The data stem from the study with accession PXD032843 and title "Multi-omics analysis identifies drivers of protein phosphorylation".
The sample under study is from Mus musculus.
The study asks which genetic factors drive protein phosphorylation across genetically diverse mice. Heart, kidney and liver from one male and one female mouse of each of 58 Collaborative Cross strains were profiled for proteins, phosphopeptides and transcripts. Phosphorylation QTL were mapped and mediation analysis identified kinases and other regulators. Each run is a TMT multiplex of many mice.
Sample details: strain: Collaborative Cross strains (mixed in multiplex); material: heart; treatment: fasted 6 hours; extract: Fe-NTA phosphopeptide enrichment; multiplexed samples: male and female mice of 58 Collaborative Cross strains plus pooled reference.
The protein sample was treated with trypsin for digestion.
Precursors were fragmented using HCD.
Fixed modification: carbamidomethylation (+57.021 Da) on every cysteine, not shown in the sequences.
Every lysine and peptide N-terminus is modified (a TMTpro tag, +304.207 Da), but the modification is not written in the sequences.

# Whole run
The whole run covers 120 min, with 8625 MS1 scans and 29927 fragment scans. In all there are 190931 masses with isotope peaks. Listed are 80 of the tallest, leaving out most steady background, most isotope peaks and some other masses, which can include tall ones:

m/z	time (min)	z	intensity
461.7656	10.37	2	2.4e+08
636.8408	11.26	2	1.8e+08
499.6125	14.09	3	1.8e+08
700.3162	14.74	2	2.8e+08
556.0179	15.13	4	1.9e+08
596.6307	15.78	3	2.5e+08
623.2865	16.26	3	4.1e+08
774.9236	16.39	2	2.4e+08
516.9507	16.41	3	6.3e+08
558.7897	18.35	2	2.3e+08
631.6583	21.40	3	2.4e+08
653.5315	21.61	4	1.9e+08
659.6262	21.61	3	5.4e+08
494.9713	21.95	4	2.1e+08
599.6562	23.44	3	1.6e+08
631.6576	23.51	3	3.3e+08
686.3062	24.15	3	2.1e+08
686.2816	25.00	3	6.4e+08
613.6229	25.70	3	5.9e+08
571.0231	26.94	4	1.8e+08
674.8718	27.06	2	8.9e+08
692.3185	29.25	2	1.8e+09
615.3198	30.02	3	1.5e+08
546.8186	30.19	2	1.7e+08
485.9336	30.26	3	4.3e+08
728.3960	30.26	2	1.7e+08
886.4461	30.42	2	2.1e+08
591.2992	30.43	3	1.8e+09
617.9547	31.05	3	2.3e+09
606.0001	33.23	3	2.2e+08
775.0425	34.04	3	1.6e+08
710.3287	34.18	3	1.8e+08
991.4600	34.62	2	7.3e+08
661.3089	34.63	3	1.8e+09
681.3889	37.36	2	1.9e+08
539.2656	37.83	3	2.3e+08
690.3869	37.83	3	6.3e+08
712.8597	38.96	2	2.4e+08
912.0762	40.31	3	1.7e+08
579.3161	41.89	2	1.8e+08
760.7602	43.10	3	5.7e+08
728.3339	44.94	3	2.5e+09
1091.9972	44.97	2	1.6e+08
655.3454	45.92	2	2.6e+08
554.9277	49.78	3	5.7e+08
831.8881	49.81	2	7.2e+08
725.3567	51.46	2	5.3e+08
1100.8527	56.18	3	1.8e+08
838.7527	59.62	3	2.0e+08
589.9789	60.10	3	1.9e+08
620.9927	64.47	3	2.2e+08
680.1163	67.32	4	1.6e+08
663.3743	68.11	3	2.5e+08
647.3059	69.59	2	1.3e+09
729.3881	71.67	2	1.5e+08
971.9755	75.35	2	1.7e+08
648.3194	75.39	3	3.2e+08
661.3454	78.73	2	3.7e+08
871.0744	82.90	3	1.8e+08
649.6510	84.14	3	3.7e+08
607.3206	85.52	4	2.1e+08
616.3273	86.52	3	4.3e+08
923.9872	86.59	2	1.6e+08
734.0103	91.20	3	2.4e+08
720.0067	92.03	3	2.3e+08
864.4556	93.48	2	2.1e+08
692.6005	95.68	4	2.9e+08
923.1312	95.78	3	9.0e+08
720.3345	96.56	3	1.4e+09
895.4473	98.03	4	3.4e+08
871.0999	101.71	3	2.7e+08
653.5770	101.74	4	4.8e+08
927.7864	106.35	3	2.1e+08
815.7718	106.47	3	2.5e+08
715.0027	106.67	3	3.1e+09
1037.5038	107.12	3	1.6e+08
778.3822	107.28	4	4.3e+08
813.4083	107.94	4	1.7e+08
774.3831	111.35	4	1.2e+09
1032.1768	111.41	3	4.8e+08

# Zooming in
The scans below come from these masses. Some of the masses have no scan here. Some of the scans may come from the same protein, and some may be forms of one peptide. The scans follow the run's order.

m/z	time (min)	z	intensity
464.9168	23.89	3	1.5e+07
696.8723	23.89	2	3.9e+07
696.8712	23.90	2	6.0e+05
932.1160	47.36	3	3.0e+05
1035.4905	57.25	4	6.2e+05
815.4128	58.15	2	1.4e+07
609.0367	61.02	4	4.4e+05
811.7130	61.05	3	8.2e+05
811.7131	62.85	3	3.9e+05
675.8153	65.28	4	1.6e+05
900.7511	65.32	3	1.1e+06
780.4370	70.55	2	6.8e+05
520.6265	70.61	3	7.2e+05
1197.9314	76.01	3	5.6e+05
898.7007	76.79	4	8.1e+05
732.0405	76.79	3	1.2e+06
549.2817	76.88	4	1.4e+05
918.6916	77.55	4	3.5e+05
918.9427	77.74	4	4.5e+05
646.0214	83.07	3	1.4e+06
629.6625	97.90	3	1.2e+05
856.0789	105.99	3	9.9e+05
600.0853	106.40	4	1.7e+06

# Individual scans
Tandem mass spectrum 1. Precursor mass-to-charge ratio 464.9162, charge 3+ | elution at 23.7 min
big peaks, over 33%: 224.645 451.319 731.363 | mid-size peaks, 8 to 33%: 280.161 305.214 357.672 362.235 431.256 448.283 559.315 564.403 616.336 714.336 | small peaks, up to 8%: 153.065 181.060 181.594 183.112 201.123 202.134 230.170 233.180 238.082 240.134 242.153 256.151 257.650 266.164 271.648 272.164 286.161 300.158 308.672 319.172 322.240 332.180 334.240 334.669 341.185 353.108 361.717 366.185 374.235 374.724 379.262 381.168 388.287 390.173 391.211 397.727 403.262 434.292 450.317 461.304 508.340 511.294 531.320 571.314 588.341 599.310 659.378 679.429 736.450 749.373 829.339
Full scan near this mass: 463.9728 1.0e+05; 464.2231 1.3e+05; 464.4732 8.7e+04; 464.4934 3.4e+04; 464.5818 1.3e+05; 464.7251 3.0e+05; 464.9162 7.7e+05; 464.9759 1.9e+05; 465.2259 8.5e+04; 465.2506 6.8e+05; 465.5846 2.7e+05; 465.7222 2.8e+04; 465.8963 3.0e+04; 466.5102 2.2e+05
Peptide call: GS[Phospho]QGDIK
Confidence in the match: very high, 99%
Assigned peaks: {"305.21": "cleaved tag", "334.24": "a1", "362.24": "b1", "431.26": "b2-H3PO4", "434.29": "y1-NH3", "451.32": "y1", "559.32": "b3-H3PO4", "564.40": "y2", "616.34": "b4-H3PO4", "679.43": "y3", "731.36": "b5-H3PO4", "736.45": "y4", "829.34": "b5"}

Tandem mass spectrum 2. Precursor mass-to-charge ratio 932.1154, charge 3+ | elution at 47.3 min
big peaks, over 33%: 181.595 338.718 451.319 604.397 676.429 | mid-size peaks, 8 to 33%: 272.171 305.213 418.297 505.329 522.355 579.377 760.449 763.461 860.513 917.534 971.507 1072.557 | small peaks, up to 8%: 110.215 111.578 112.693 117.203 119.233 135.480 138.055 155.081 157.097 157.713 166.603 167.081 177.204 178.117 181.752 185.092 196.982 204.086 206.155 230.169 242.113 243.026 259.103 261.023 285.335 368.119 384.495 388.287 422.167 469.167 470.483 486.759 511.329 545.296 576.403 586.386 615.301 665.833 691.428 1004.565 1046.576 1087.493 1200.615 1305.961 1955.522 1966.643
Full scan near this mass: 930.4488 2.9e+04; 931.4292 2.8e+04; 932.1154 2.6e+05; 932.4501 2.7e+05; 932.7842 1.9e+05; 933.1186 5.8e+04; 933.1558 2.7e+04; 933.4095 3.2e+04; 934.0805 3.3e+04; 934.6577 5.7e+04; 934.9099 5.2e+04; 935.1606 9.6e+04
Peptide call: LSVSS[Phospho]NDTQESGNSSGPSPGAK
Confidence in the match: high, 95%
Assigned peaks: {"155.08": "int. GP", "157.10": "int. PS-CO", "167.08": "int. PS-H2O", "185.09": "int. PS", "242.11": "int. SGP", "259.10": "int. SGN", "305.21": "cleaved tag", "338.72": "y4++", "418.30": "b1", "451.32": "y1", "505.33": "b2", "522.36": "y2", "576.40": "a3", "579.38": "y3", "586.39": "b3-H2O", "604.40": "b3", "676.43": "y4", "691.43": "b4", "760.45": "b5-H3PO4", "763.46": "y5", "860.51": "y6", "917.53": "y7", "1004.57": "y8", "1087.49": "b7"}

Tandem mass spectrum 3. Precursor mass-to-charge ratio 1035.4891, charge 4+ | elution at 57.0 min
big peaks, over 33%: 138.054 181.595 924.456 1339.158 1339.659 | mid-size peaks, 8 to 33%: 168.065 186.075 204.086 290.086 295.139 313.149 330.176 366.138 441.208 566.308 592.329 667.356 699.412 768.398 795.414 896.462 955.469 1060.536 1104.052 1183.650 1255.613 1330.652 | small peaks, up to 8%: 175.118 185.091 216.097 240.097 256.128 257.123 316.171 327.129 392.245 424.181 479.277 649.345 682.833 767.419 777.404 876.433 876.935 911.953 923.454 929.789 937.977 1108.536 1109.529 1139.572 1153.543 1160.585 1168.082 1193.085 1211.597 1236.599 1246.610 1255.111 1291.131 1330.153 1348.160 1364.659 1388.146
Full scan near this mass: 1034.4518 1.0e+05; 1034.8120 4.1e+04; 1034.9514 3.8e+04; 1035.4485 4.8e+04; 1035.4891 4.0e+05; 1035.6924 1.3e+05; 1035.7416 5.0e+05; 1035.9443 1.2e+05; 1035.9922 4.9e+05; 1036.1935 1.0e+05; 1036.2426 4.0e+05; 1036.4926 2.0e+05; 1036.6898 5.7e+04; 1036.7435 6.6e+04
Peptide call: SSSTQEPSQQPASSGASPLSASEGPES[Phospho]PGSSRPSVAGLR
Confidence in the match: very high, 98%
Assigned peaks: {"175.12": "y1", "185.09": "int. PS", "216.10": "int. SQ", "256.13": "int. PAS", "257.12": "int. QQ", "295.14": "int. PSQ-H2O", "313.15": "int. PSQ", "392.25": "b1", "441.21": "int. PSQQ", "479.28": "b2", "566.31": "b3", "592.33": "y12++", "649.35": "b4-H2O", "667.36": "b4", "699.41": "y7", "767.42": "a5", "768.40": "y16-H3PO4++", "777.40": "b5-H2O", "795.41": "b5", "876.43": "y18-H3PO4++", "876.94": "y18-H3PO4++ iso1", "896.46": "a6", "911.95": "y19-H3PO4++", "924.46": "b6", "955.47": "y20-H3PO4++", "1060.54": "y22-H3PO4++", "1104.05": "y23-H3PO4++", "1108.54": "b8", "1109.53": "y22++", "1139.57": "y24-H3PO4++", "1168.08": "y25-H3PO4++", "1183.65": "y12", "1211.60": "y26-H3PO4++", "1236.60": "b9", "1255.11": "y27-H3PO4++", "1255.61": "y27-H3PO4++ iso1", "1339.16": "y29-H3PO4++", "1339.66": "y29-H3PO4++ iso1", "1364.66": "b10", "1388.15": "y29++"}

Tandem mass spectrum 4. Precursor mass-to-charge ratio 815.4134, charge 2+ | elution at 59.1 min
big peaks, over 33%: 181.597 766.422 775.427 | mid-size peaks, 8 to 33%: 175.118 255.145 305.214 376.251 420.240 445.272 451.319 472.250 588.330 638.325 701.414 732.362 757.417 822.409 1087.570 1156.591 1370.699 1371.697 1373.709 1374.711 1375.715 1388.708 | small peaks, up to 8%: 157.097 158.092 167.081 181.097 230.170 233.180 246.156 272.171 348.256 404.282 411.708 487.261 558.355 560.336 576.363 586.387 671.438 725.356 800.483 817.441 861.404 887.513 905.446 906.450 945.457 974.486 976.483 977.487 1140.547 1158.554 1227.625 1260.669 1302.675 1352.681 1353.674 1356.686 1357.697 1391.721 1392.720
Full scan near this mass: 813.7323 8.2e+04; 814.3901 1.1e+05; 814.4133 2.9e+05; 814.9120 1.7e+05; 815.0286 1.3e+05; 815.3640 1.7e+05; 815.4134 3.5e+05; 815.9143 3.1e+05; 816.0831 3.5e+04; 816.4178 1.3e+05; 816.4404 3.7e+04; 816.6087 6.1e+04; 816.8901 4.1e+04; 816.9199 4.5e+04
Peptide call: AS[Phospho]LLESSAAGSPR
Confidence in the match: very high, 99%
Assigned peaks: {"158.09": "y1-NH3", "175.12": "y1", "255.15": "y2-NH3", "272.17": "y2", "305.21": "cleaved tag", "348.26": "a1", "376.25": "b1", "445.27": "b2-H3PO4", "487.26": "y5", "558.36": "b3-H3PO4", "638.33": "b3-H2O", "671.44": "b4-H3PO4", "732.36": "y8", "766.42": "precursor-H3PO4++", "800.48": "b5-H3PO4", "861.40": "y9", "887.51": "b6-H3PO4", "974.49": "y10", "1087.57": "y11", "1156.59": "y12-H3PO4", "1260.67": "b11-H3PO4"}

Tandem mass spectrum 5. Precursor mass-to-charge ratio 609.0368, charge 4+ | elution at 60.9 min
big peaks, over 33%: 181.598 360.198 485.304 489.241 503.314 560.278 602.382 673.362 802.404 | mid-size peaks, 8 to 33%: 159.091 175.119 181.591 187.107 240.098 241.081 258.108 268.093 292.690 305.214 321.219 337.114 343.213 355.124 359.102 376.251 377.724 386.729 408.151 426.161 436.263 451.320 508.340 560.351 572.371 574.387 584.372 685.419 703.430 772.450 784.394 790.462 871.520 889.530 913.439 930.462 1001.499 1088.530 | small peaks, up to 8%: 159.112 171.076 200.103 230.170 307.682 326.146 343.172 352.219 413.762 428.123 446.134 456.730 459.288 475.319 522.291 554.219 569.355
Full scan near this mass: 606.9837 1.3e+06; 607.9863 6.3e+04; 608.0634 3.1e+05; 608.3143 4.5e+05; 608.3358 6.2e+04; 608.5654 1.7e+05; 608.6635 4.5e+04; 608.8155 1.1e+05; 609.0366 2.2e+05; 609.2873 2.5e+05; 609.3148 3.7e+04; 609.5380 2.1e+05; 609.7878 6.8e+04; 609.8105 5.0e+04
Peptide call: PTVTSVCS[Phospho]ESAQELAEGQR
Confidence in the match: moderate, 80%
Close rivals: PTVTS[Phospho]VCSESAQELAEGQR (very low, 10%); PTVTSVCSES[Phospho]AQELAEGQR (very low, 5%)
Localization is not certain.
Assigned peaks (top candidate): {"159.11": "int. SV-CO", "175.12": "y1", "187.11": "int. SV", "200.10": "int. AQ", "240.10": "int. QE-H2O", "258.11": "int. QE", "305.21": "cleaved tag", "343.17": "y3-NH3", "360.20": "y3", "456.73": "y8-H2O++", "475.32": "a2", "485.30": "b2-H2O", "489.24": "y4", "503.31": "b2", "560.28": "y5", "574.39": "a3", "584.37": "b3-H2O", "602.38": "b3", "673.36": "y6", "685.42": "b4-H2O", "703.43": "b4", "772.45": "b5-H2O", "784.39": "y7-H2O", "790.46": "b5", "802.40": "y7", "871.52": "b6-H2O", "889.53": "b6", "913.44": "y8-NH3", "930.46": "y8", "1001.50": "y9", "1088.53": "y10"}

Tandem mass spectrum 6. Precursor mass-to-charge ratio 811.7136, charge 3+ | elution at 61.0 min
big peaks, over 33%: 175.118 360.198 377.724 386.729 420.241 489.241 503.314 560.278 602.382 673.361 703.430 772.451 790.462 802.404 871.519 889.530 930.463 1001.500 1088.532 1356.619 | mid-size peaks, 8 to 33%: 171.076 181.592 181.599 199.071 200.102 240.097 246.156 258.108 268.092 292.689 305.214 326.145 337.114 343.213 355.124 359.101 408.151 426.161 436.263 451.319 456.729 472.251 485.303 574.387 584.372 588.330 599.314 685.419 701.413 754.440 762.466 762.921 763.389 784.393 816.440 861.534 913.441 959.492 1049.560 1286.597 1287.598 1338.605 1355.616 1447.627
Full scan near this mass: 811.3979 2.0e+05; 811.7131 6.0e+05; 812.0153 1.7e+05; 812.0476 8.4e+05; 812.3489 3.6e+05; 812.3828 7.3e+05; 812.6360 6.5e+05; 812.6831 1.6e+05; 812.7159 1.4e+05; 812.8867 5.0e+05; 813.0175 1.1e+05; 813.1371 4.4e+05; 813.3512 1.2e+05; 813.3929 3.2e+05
Peptide call: PTVTSVCS[Phospho]ESAQELAEGQR
Confidence in the match: high, 95%
Assigned peaks: {"175.12": "y1", "200.10": "int. AQ", "240.10": "int. QE-H2O", "258.11": "int. QE", "305.21": "cleaved tag", "360.20": "y3", "456.73": "y8-H2O++", "485.30": "b2-H2O", "489.24": "y4", "503.31": "b2", "560.28": "y5", "574.39": "a3", "584.37": "b3-H2O", "602.38": "b3", "673.36": "y6", "685.42": "b4-H2O", "703.43": "b4", "762.47": "a5", "772.45": "b5-H2O", "784.39": "y7-H2O", "790.46": "b5", "802.40": "y7", "861.53": "a6", "871.52": "b6-H2O", "889.53": "b6", "913.44": "y8-NH3", "930.46": "y8", "1001.50": "y9", "1049.56": "b7", "1088.53": "y10", "1286.60": "y12-H3PO4", "1287.60": "y12-H3PO4 iso1"}

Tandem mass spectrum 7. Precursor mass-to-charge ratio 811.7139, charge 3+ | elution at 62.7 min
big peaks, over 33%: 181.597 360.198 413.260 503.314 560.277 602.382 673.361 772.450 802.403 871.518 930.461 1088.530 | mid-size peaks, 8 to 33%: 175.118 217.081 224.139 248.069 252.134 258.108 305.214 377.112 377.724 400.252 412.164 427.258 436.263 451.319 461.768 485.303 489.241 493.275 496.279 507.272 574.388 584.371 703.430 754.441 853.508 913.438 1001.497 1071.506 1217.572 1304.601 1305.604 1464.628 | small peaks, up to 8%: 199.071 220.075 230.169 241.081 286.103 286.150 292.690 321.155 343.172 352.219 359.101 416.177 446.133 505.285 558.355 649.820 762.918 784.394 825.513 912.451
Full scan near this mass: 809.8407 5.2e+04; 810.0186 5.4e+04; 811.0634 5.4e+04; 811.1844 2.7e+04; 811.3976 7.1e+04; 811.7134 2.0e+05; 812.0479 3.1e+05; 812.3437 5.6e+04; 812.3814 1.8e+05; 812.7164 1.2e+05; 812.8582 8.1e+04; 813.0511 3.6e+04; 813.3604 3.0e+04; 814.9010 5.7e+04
The same precursor as scan 6, but 2 min later. A modification may sit on another residue here, which would move the fragments between the two sites. Recurring here: scan 6's y3, y4, y5, y6, y7, y8, y9 and y10.
Peptide call: PTVTS[Phospho]VCSESAQELAEGQR
Confidence in the match: very high, 99%
Assigned peaks: {"175.12": "y1", "199.07": "int. SE-H2O", "217.08": "int. SE", "220.08": "int. CS-CO", "248.07": "int. CS", "258.11": "int. QE", "286.15": "y2-NH3", "305.21": "cleaved tag", "343.17": "y3-NH3", "359.10": "int. CSE-H2O", "360.20": "y3", "377.11": "int. CSE", "416.18": "int. ESAQ", "485.30": "b2-H2O", "489.24": "y4", "503.31": "b2", "560.28": "y5", "574.39": "a3", "584.37": "b3-H2O", "602.38": "b3", "673.36": "y6", "703.43": "b4", "772.45": "b5-H3PO4", "784.39": "y7-H2O", "802.40": "y7", "871.52": "b6-H3PO4", "912.45": "y8-H2O", "913.44": "y8-NH3", "930.46": "y8", "1001.50": "y9", "1071.51": "y10-NH3", "1088.53": "y10", "1217.57": "y11", "1304.60": "y12", "1305.60": "y12 iso1", "1464.63": "y13"}

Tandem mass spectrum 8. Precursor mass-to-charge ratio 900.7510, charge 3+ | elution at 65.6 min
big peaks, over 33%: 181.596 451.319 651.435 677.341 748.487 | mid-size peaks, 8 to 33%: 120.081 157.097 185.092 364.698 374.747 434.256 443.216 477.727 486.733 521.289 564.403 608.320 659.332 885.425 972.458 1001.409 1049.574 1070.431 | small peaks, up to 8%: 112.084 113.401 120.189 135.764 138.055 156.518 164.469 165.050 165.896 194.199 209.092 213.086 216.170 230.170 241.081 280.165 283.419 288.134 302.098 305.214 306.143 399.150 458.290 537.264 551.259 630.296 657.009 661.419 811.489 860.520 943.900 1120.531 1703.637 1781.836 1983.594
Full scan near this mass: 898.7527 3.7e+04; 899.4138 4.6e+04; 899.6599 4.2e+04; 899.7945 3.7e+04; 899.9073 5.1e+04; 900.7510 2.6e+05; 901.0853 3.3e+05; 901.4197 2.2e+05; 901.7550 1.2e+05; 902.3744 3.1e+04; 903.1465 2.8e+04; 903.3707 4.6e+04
Peptide call: ESSS[Phospho]PESFGTEEGDEPSLK
Confidence in the match: very high, 98%
Assigned peaks: {"120.08": "imm(F)", "157.10": "int. PS-CO", "185.09": "int. PS", "288.13": "int. FGT-H2O", "302.10": "int. EGD", "305.21": "cleaved tag", "306.14": "int. FGT", "374.75": "y4++", "399.15": "int. GDEP", "434.26": "b1", "451.32": "y1", "521.29": "b2", "564.40": "y2", "608.32": "b3", "651.44": "y3", "677.34": "b4-H3PO4", "748.49": "y4", "1001.41": "b6", "1049.57": "y7", "1070.43": "b7-H2O"}

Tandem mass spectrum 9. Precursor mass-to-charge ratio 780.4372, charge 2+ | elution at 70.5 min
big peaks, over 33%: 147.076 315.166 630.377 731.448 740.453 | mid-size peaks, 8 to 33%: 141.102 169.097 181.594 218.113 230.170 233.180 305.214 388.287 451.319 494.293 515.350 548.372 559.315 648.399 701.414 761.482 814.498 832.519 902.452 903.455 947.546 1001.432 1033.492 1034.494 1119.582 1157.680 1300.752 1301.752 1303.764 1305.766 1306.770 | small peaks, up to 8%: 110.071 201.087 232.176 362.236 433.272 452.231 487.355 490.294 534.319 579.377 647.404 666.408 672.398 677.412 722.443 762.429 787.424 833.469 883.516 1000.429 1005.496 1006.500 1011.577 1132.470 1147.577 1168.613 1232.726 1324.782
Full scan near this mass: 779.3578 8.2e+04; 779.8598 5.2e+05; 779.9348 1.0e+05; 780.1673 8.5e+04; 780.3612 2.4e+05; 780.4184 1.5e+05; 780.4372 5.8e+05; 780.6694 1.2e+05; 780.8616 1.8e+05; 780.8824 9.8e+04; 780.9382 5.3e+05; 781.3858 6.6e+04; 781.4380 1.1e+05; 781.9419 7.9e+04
Peptide call: PLDAIS[Phospho]QK
Confidence in the match: very high, 99%
Assigned peaks: {"305.21": "cleaved tag", "451.32": "y1", "487.36": "a2", "515.35": "b2", "579.38": "y2", "630.38": "b3", "648.40": "y3-H3PO4", "701.41": "b4", "731.45": "precursor-H3PO4++", "761.48": "y4-H3PO4", "814.50": "b5", "832.52": "y5-H3PO4", "883.52": "b6-H3PO4", "947.55": "y6-H3PO4", "1011.58": "b7-H3PO4"}

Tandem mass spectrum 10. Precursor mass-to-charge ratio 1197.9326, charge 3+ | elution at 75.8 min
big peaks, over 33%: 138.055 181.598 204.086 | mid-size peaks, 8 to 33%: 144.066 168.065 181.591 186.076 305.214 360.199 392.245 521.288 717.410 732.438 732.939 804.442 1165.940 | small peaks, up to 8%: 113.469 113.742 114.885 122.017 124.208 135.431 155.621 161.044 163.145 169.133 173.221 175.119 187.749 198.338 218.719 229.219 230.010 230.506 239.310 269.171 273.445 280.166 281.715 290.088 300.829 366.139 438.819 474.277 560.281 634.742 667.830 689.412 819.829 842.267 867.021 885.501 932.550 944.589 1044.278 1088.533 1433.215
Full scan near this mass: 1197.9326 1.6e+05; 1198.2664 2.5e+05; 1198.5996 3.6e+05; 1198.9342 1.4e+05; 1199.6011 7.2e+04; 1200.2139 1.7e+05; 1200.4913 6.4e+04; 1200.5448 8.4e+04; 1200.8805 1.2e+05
Peptide call: SEPVSVQKPTVTSVCS[Phospho]ESAQELAEGQR
Confidence in the match: very low, 35%
Close rivals: SEPVSVQKPTVTS[Phospho]VCSESAQELAEGQR (very low, 25%); SEPVSVQKPTVT[Phospho]SVCSESAQELAEGQR (very low, 15%); SEPVSVQKPT[Phospho]VTSVCSESAQELAEGQR (very low, 10%)
Localization is not certain.
Assigned peaks (top candidate): {"175.12": "y1", "305.21": "cleaved tag", "360.20": "y3", "392.25": "b1", "521.29": "b2", "560.28": "y5", "689.41": "a4", "717.41": "b4", "732.44": "b8++", "732.94": "b8++ iso1", "804.44": "b5", "885.50": "b6-H2O", "1088.53": "y10"}

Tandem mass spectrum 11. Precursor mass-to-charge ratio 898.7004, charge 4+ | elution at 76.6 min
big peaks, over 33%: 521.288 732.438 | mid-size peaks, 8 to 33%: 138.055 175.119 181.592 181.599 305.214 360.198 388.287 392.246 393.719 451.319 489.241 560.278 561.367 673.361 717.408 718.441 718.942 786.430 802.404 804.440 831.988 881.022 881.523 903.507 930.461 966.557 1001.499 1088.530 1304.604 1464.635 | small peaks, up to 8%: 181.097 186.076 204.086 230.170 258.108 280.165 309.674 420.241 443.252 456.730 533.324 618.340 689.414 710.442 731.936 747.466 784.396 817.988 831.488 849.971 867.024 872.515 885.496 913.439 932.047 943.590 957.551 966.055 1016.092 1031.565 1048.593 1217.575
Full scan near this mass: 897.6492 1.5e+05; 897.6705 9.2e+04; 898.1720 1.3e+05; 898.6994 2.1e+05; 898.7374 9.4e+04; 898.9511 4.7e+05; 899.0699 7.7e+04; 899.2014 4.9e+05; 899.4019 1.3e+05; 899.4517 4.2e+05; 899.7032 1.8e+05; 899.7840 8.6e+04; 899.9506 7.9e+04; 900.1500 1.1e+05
Relative to scan 7, the neutral mass is about 1158.65 Da heavier. Shared peaks include that scan's y6, y7, y8, y9, y10, y11, y12 and y13.
Peptide call: SEPVSVQKPTVTS[Phospho]VCSESAQELAEGQR
Confidence in the match: moderate, 65%
Close rivals: SEPVSVQKPTVT[Phospho]SVCSESAQELAEGQR (very low, 30%)
Localization is not certain.
Assigned peaks (top candidate): {"175.12": "y1", "258.11": "int. QE", "305.21": "cleaved tag", "360.20": "y3", "392.25": "b1", "456.73": "y8-H2O++", "489.24": "y4", "521.29": "b2", "560.28": "y5", "561.37": "int. QK", "618.34": "b3", "673.36": "y6", "689.41": "a4", "717.41": "b4", "732.44": "b8++", "747.47": "int. SVQK", "784.40": "y7-H2O", "786.43": "b5-H2O", "802.40": "y7", "804.44": "b5", "831.49": "b10++", "831.99": "b10++ iso1", "872.52": "b11-NH3++", "881.02": "b11++", "881.52": "b11++ iso1", "885.50": "b6-H2O", "903.51": "b6", "913.44": "y8-NH3", "930.46": "y8", "943.59": "int. PVSVQK", "966.06": "b13-H3PO4++", "966.56": "b13-H3PO4++ iso1", "1001.50": "y9", "1031.57": "b7", "1088.53": "y10", "1217.58": "y11", "1304.60": "y12", "1464.64": "y13"}

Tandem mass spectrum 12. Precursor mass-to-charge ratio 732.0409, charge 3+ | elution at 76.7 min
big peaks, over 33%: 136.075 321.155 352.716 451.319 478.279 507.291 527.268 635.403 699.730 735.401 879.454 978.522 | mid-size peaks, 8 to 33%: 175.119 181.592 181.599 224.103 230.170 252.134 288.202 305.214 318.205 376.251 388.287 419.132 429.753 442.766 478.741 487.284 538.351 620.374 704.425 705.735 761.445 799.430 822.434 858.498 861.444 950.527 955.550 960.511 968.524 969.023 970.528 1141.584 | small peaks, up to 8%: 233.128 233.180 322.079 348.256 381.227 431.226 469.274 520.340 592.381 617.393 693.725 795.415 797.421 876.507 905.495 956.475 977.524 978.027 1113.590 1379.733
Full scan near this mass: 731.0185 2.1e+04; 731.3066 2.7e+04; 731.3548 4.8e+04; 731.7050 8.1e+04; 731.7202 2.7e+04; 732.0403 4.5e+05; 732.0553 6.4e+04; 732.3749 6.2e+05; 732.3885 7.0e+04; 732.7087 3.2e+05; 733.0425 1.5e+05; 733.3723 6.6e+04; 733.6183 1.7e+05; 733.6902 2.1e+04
Peptide call: AMLDSGVYPPGS[Phospho]PSK
Confidence in the match: very high, 99%
Assigned peaks: {"136.08": "imm(Y)", "252.13": "int. PPG", "305.21": "cleaved tag", "318.21": "y3++", "322.08": "int. PGS[Phospho]", "348.26": "a1", "352.72": "y4-H3PO4++", "376.25": "b1", "381.23": "y5-H3PO4++", "419.13": "int. PPGS[Phospho]", "429.75": "y6-H3PO4++", "451.32": "y1", "478.28": "y7-H3PO4++", "478.74": "y6++", "507.29": "b2", "520.34": "y2-H2O", "527.27": "y7++", "538.35": "y2", "592.38": "a3", "617.39": "y3-H2O", "620.37": "b3", "635.40": "y3", "704.43": "y4-H3PO4", "735.40": "b4", "761.45": "y5-H3PO4", "822.43": "b5", "858.50": "y6-H3PO4", "861.44": "b6-H2O", "879.45": "b6", "950.53": "a7", "955.55": "y7-H3PO4", "956.48": "y6", "960.51": "b7-H2O", "978.52": "b7", "1113.59": "a8", "1141.58": "b8"}

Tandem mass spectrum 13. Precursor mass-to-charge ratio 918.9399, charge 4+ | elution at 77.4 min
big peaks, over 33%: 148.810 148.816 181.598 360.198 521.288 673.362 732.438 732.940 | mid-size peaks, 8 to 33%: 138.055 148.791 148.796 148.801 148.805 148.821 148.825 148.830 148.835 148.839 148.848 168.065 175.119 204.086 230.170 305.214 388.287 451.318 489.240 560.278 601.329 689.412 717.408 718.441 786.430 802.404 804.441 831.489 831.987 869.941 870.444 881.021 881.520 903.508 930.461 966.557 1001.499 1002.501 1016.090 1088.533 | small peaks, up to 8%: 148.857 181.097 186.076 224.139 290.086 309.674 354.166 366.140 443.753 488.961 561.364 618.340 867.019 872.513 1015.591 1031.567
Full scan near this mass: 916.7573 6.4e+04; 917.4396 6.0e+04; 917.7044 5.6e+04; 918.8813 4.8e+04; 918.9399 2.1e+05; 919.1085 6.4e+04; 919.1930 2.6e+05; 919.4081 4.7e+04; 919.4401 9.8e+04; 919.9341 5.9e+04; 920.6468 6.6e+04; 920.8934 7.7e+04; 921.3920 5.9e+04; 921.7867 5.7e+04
Peptide call: SEPVSVQKPTVTS[Phospho]VCS[Phospho]ESAQELAEGQR with an M+1 precursor
Confidence in the match: low, 60%
Close rivals: SEPVSVQKPTVT[Phospho]SVCS[Phospho]ESAQELAEGQR with an M+1 precursor (very low, 25%); SEPVSVQKPTVT[Phospho]S[Phospho]VCSESAQELAEGQR with an M+1 precursor (very low, 5%)
Localization is not certain.
Assigned peaks (top candidate): {"175.12": "y1", "305.21": "cleaved tag", "360.20": "y3", "489.24": "y4", "521.29": "b2", "560.28": "y5", "561.36": "int. QK", "618.34": "b3", "673.36": "y6", "689.41": "a4", "717.41": "b4", "732.44": "b8++", "732.94": "b8++ iso1", "786.43": "b5-H2O", "802.40": "y7", "804.44": "b5", "831.49": "b10++", "831.99": "b10++ iso1", "872.51": "b11-NH3++", "881.02": "b11++", "881.52": "b11++ iso1", "903.51": "b6", "930.46": "y8", "1001.50": "y9", "1002.50": "y9 iso1", "1015.59": "b14-H3PO4++", "1016.09": "b14-H3PO4++ iso1", "1031.57": "b7", "1088.53": "y10"}

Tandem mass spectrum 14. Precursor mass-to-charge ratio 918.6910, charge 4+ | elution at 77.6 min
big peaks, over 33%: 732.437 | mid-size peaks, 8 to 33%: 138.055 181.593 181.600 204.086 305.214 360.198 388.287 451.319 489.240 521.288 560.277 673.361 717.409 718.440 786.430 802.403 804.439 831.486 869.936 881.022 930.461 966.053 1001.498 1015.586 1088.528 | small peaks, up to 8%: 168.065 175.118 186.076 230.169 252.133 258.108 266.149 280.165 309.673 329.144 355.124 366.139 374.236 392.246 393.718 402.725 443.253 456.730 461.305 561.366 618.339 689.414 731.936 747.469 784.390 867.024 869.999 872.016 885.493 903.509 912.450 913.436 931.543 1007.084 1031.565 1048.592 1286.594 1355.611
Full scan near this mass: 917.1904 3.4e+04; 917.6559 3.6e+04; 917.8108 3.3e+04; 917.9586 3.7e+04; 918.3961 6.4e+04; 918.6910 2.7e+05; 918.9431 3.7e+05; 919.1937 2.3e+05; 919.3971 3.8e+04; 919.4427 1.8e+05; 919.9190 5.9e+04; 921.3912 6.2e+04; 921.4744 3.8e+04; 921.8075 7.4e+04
Compared with scan 7, this peptide measures about 1238.62 Da heavier. Recurring here: that scan's y3, y4, y5, y6, y7, y8, y9 and y10.
Peptide call: SEPVSVQKPTVTS[Phospho]VCS[Phospho]ESAQELAEGQR
Confidence in the match: high, 85%
Close rivals: SEPVSVQKPTVT[Phospho]SVCS[Phospho]ESAQELAEGQR (very low, 5%)
Localization is not certain.
Assigned peaks (top candidate): {"175.12": "y1", "258.11": "int. QE", "305.21": "cleaved tag", "329.14": "int. AQE", "360.20": "y3", "392.25": "b1", "456.73": "y8-H2O++", "489.24": "y4", "521.29": "b2", "560.28": "y5", "561.37": "int. QK", "618.34": "b3", "673.36": "y6", "689.41": "a4", "717.41": "b4", "732.44": "b8++", "747.47": "int. SVQK", "784.39": "y7-H2O", "786.43": "b5-H2O", "802.40": "y7", "804.44": "b5", "831.49": "b10++", "872.02": "b11-H2O++", "881.02": "b11++", "885.49": "b6-H2O", "903.51": "b6", "912.45": "y8-H2O", "913.44": "y8-NH3", "930.46": "y8", "931.54": "b12++", "966.05": "b13-H3PO4++", "1001.50": "y9", "1015.59": "b14-H3PO4++", "1031.57": "b7", "1088.53": "y10", "1286.59": "y12-H3PO4"}

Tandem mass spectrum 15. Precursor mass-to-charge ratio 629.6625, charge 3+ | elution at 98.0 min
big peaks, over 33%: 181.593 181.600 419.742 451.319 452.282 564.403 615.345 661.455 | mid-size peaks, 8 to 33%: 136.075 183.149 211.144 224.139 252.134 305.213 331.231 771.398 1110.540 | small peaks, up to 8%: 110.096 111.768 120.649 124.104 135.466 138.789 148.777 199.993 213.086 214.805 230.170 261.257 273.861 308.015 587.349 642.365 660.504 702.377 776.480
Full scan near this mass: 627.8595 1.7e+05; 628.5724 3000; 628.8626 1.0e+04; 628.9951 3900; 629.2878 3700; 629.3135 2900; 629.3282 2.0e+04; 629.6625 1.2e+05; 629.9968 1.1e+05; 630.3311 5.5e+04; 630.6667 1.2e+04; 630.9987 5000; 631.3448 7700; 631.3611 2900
Peptide call: FYSS[Phospho]LEDPLK
Confidence in the match: high, 95%
Assigned peaks: {"136.08": "imm(Y)", "183.15": "int. PL-CO", "211.14": "int. PL", "213.09": "int. DP", "305.21": "cleaved tag", "331.23": "y3++", "451.32": "y1", "452.28": "b1", "564.40": "y2", "587.35": "a2", "615.35": "b2", "661.46": "y3", "702.38": "b3", "771.40": "b4-H3PO4", "776.48": "y4"}

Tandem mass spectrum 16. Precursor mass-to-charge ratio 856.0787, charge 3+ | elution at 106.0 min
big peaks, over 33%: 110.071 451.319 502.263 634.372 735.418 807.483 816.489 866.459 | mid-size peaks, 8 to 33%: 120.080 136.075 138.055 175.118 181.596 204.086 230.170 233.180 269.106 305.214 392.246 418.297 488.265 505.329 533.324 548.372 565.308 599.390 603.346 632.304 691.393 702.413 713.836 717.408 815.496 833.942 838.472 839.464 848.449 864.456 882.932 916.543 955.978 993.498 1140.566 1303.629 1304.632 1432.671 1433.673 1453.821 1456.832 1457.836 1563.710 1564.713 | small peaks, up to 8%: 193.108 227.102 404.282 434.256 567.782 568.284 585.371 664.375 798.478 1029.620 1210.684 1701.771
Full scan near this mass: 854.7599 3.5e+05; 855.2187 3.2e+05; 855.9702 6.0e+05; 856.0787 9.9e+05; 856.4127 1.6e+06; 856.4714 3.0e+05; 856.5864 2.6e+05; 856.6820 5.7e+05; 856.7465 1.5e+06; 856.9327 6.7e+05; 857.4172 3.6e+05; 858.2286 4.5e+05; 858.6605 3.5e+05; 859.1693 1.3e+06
Peptide call: SIETMHMEYFEEAVNYLR
Confidence in the match: high, 95%
Assigned peaks: {"110.07": "imm(H)", "120.08": "imm(F)", "136.08": "imm(Y)", "175.12": "y1", "269.11": "int. MH", "305.21": "cleaved tag", "392.25": "b1", "502.26": "b6++", "505.33": "b2", "565.31": "y4", "567.78": "b7++", "568.28": "b7++ iso1", "632.30": "b8++", "634.37": "b3", "664.38": "y5", "713.84": "b9++", "717.41": "b4-H2O", "735.42": "b4", "848.45": "b5-H2O", "864.46": "y7", "866.46": "b5", "993.50": "y8", "1140.57": "y9", "1303.63": "y10", "1304.63": "y10 iso1", "1432.67": "y11", "1433.67": "y11 iso1", "1563.71": "y12", "1564.71": "y12 iso1"}

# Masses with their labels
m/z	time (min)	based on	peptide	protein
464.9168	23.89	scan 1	GS[Phospho]QGDIK	Pdlim5
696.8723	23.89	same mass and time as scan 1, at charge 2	GS[Phospho]QGDIK	Pdlim5
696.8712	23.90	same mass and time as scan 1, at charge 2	GS[Phospho]QGDIK	Pdlim5
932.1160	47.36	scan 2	LSVSS[Phospho]NDTQESGNSSGPSPGAK	Arfgef1
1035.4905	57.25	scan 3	SSSTQEPSQQPASSGASPLSASEGPES[Phospho]PGSSRPSVAGLR	Pdlim5
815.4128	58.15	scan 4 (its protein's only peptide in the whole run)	AS[Phospho]LLESSAAGSPR	Akap5 (rests on one peptide)
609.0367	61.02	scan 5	PTVTSVCS[Phospho]ESAQELAEGQR (site uncertain)	Pdlim5
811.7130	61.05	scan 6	PTVTSVCS[Phospho]ESAQELAEGQR	Pdlim5
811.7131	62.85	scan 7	PTVTS[Phospho]VCSESAQELAEGQR	Pdlim5
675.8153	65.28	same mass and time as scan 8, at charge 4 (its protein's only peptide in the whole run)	ESSS[Phospho]PESFGTEEGDEPSLK	Mgrn1 (rests on one peptide)
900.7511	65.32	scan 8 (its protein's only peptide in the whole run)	ESSS[Phospho]PESFGTEEGDEPSLK	Mgrn1 (rests on one peptide)
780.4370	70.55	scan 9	PLDAIS[Phospho]QK	Arfgef1
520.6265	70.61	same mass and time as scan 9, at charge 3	PLDAIS[Phospho]QK	Arfgef1
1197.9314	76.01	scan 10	SEPVSVQKPTVTSVCS[Phospho]ESAQELAEGQR (site uncertain)	Pdlim5
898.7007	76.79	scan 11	SEPVSVQKPTVTS[Phospho]VCSESAQELAEGQR (site uncertain)	Pdlim5
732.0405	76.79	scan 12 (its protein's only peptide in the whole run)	AMLDSGVYPPGS[Phospho]PSK	Snapin (rests on one peptide)
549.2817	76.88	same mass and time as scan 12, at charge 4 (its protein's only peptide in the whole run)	AMLDSGVYPPGS[Phospho]PSK	Snapin (rests on one peptide)
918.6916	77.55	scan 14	SEPVSVQKPTVTS[Phospho]VCS[Phospho]ESAQELAEGQR (site uncertain)	Pdlim5
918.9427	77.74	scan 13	SEPVSVQKPTVTS[Phospho]VCS[Phospho]ESAQELAEGQR with an M+1 precursor (site uncertain)	Pdlim5
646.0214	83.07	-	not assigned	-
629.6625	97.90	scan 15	FYSS[Phospho]LEDPLK	Pdlim5
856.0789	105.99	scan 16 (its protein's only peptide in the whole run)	SIETMHMEYFEEAVNYLR	Acot2 (rests on one peptide)
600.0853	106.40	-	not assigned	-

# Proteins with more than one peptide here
- Scans 1, 3, 5, 6, 7, 10, 11, 13, 14 and 15: 5 peptides of ENH isoform 1e (Pdlim5, D9J302). These scans cover residues 90-116, 118-124, 199-208 and 329-367 of its 614 residues.
- Scans 2 and 9: 2 peptides of Brefeldin A-inhibited guanine nucleotide-exchange protein 1 (Arfgef1, G3X9K3). These scans cover residues 390-411 and 1558-1565 of its 1846 residues.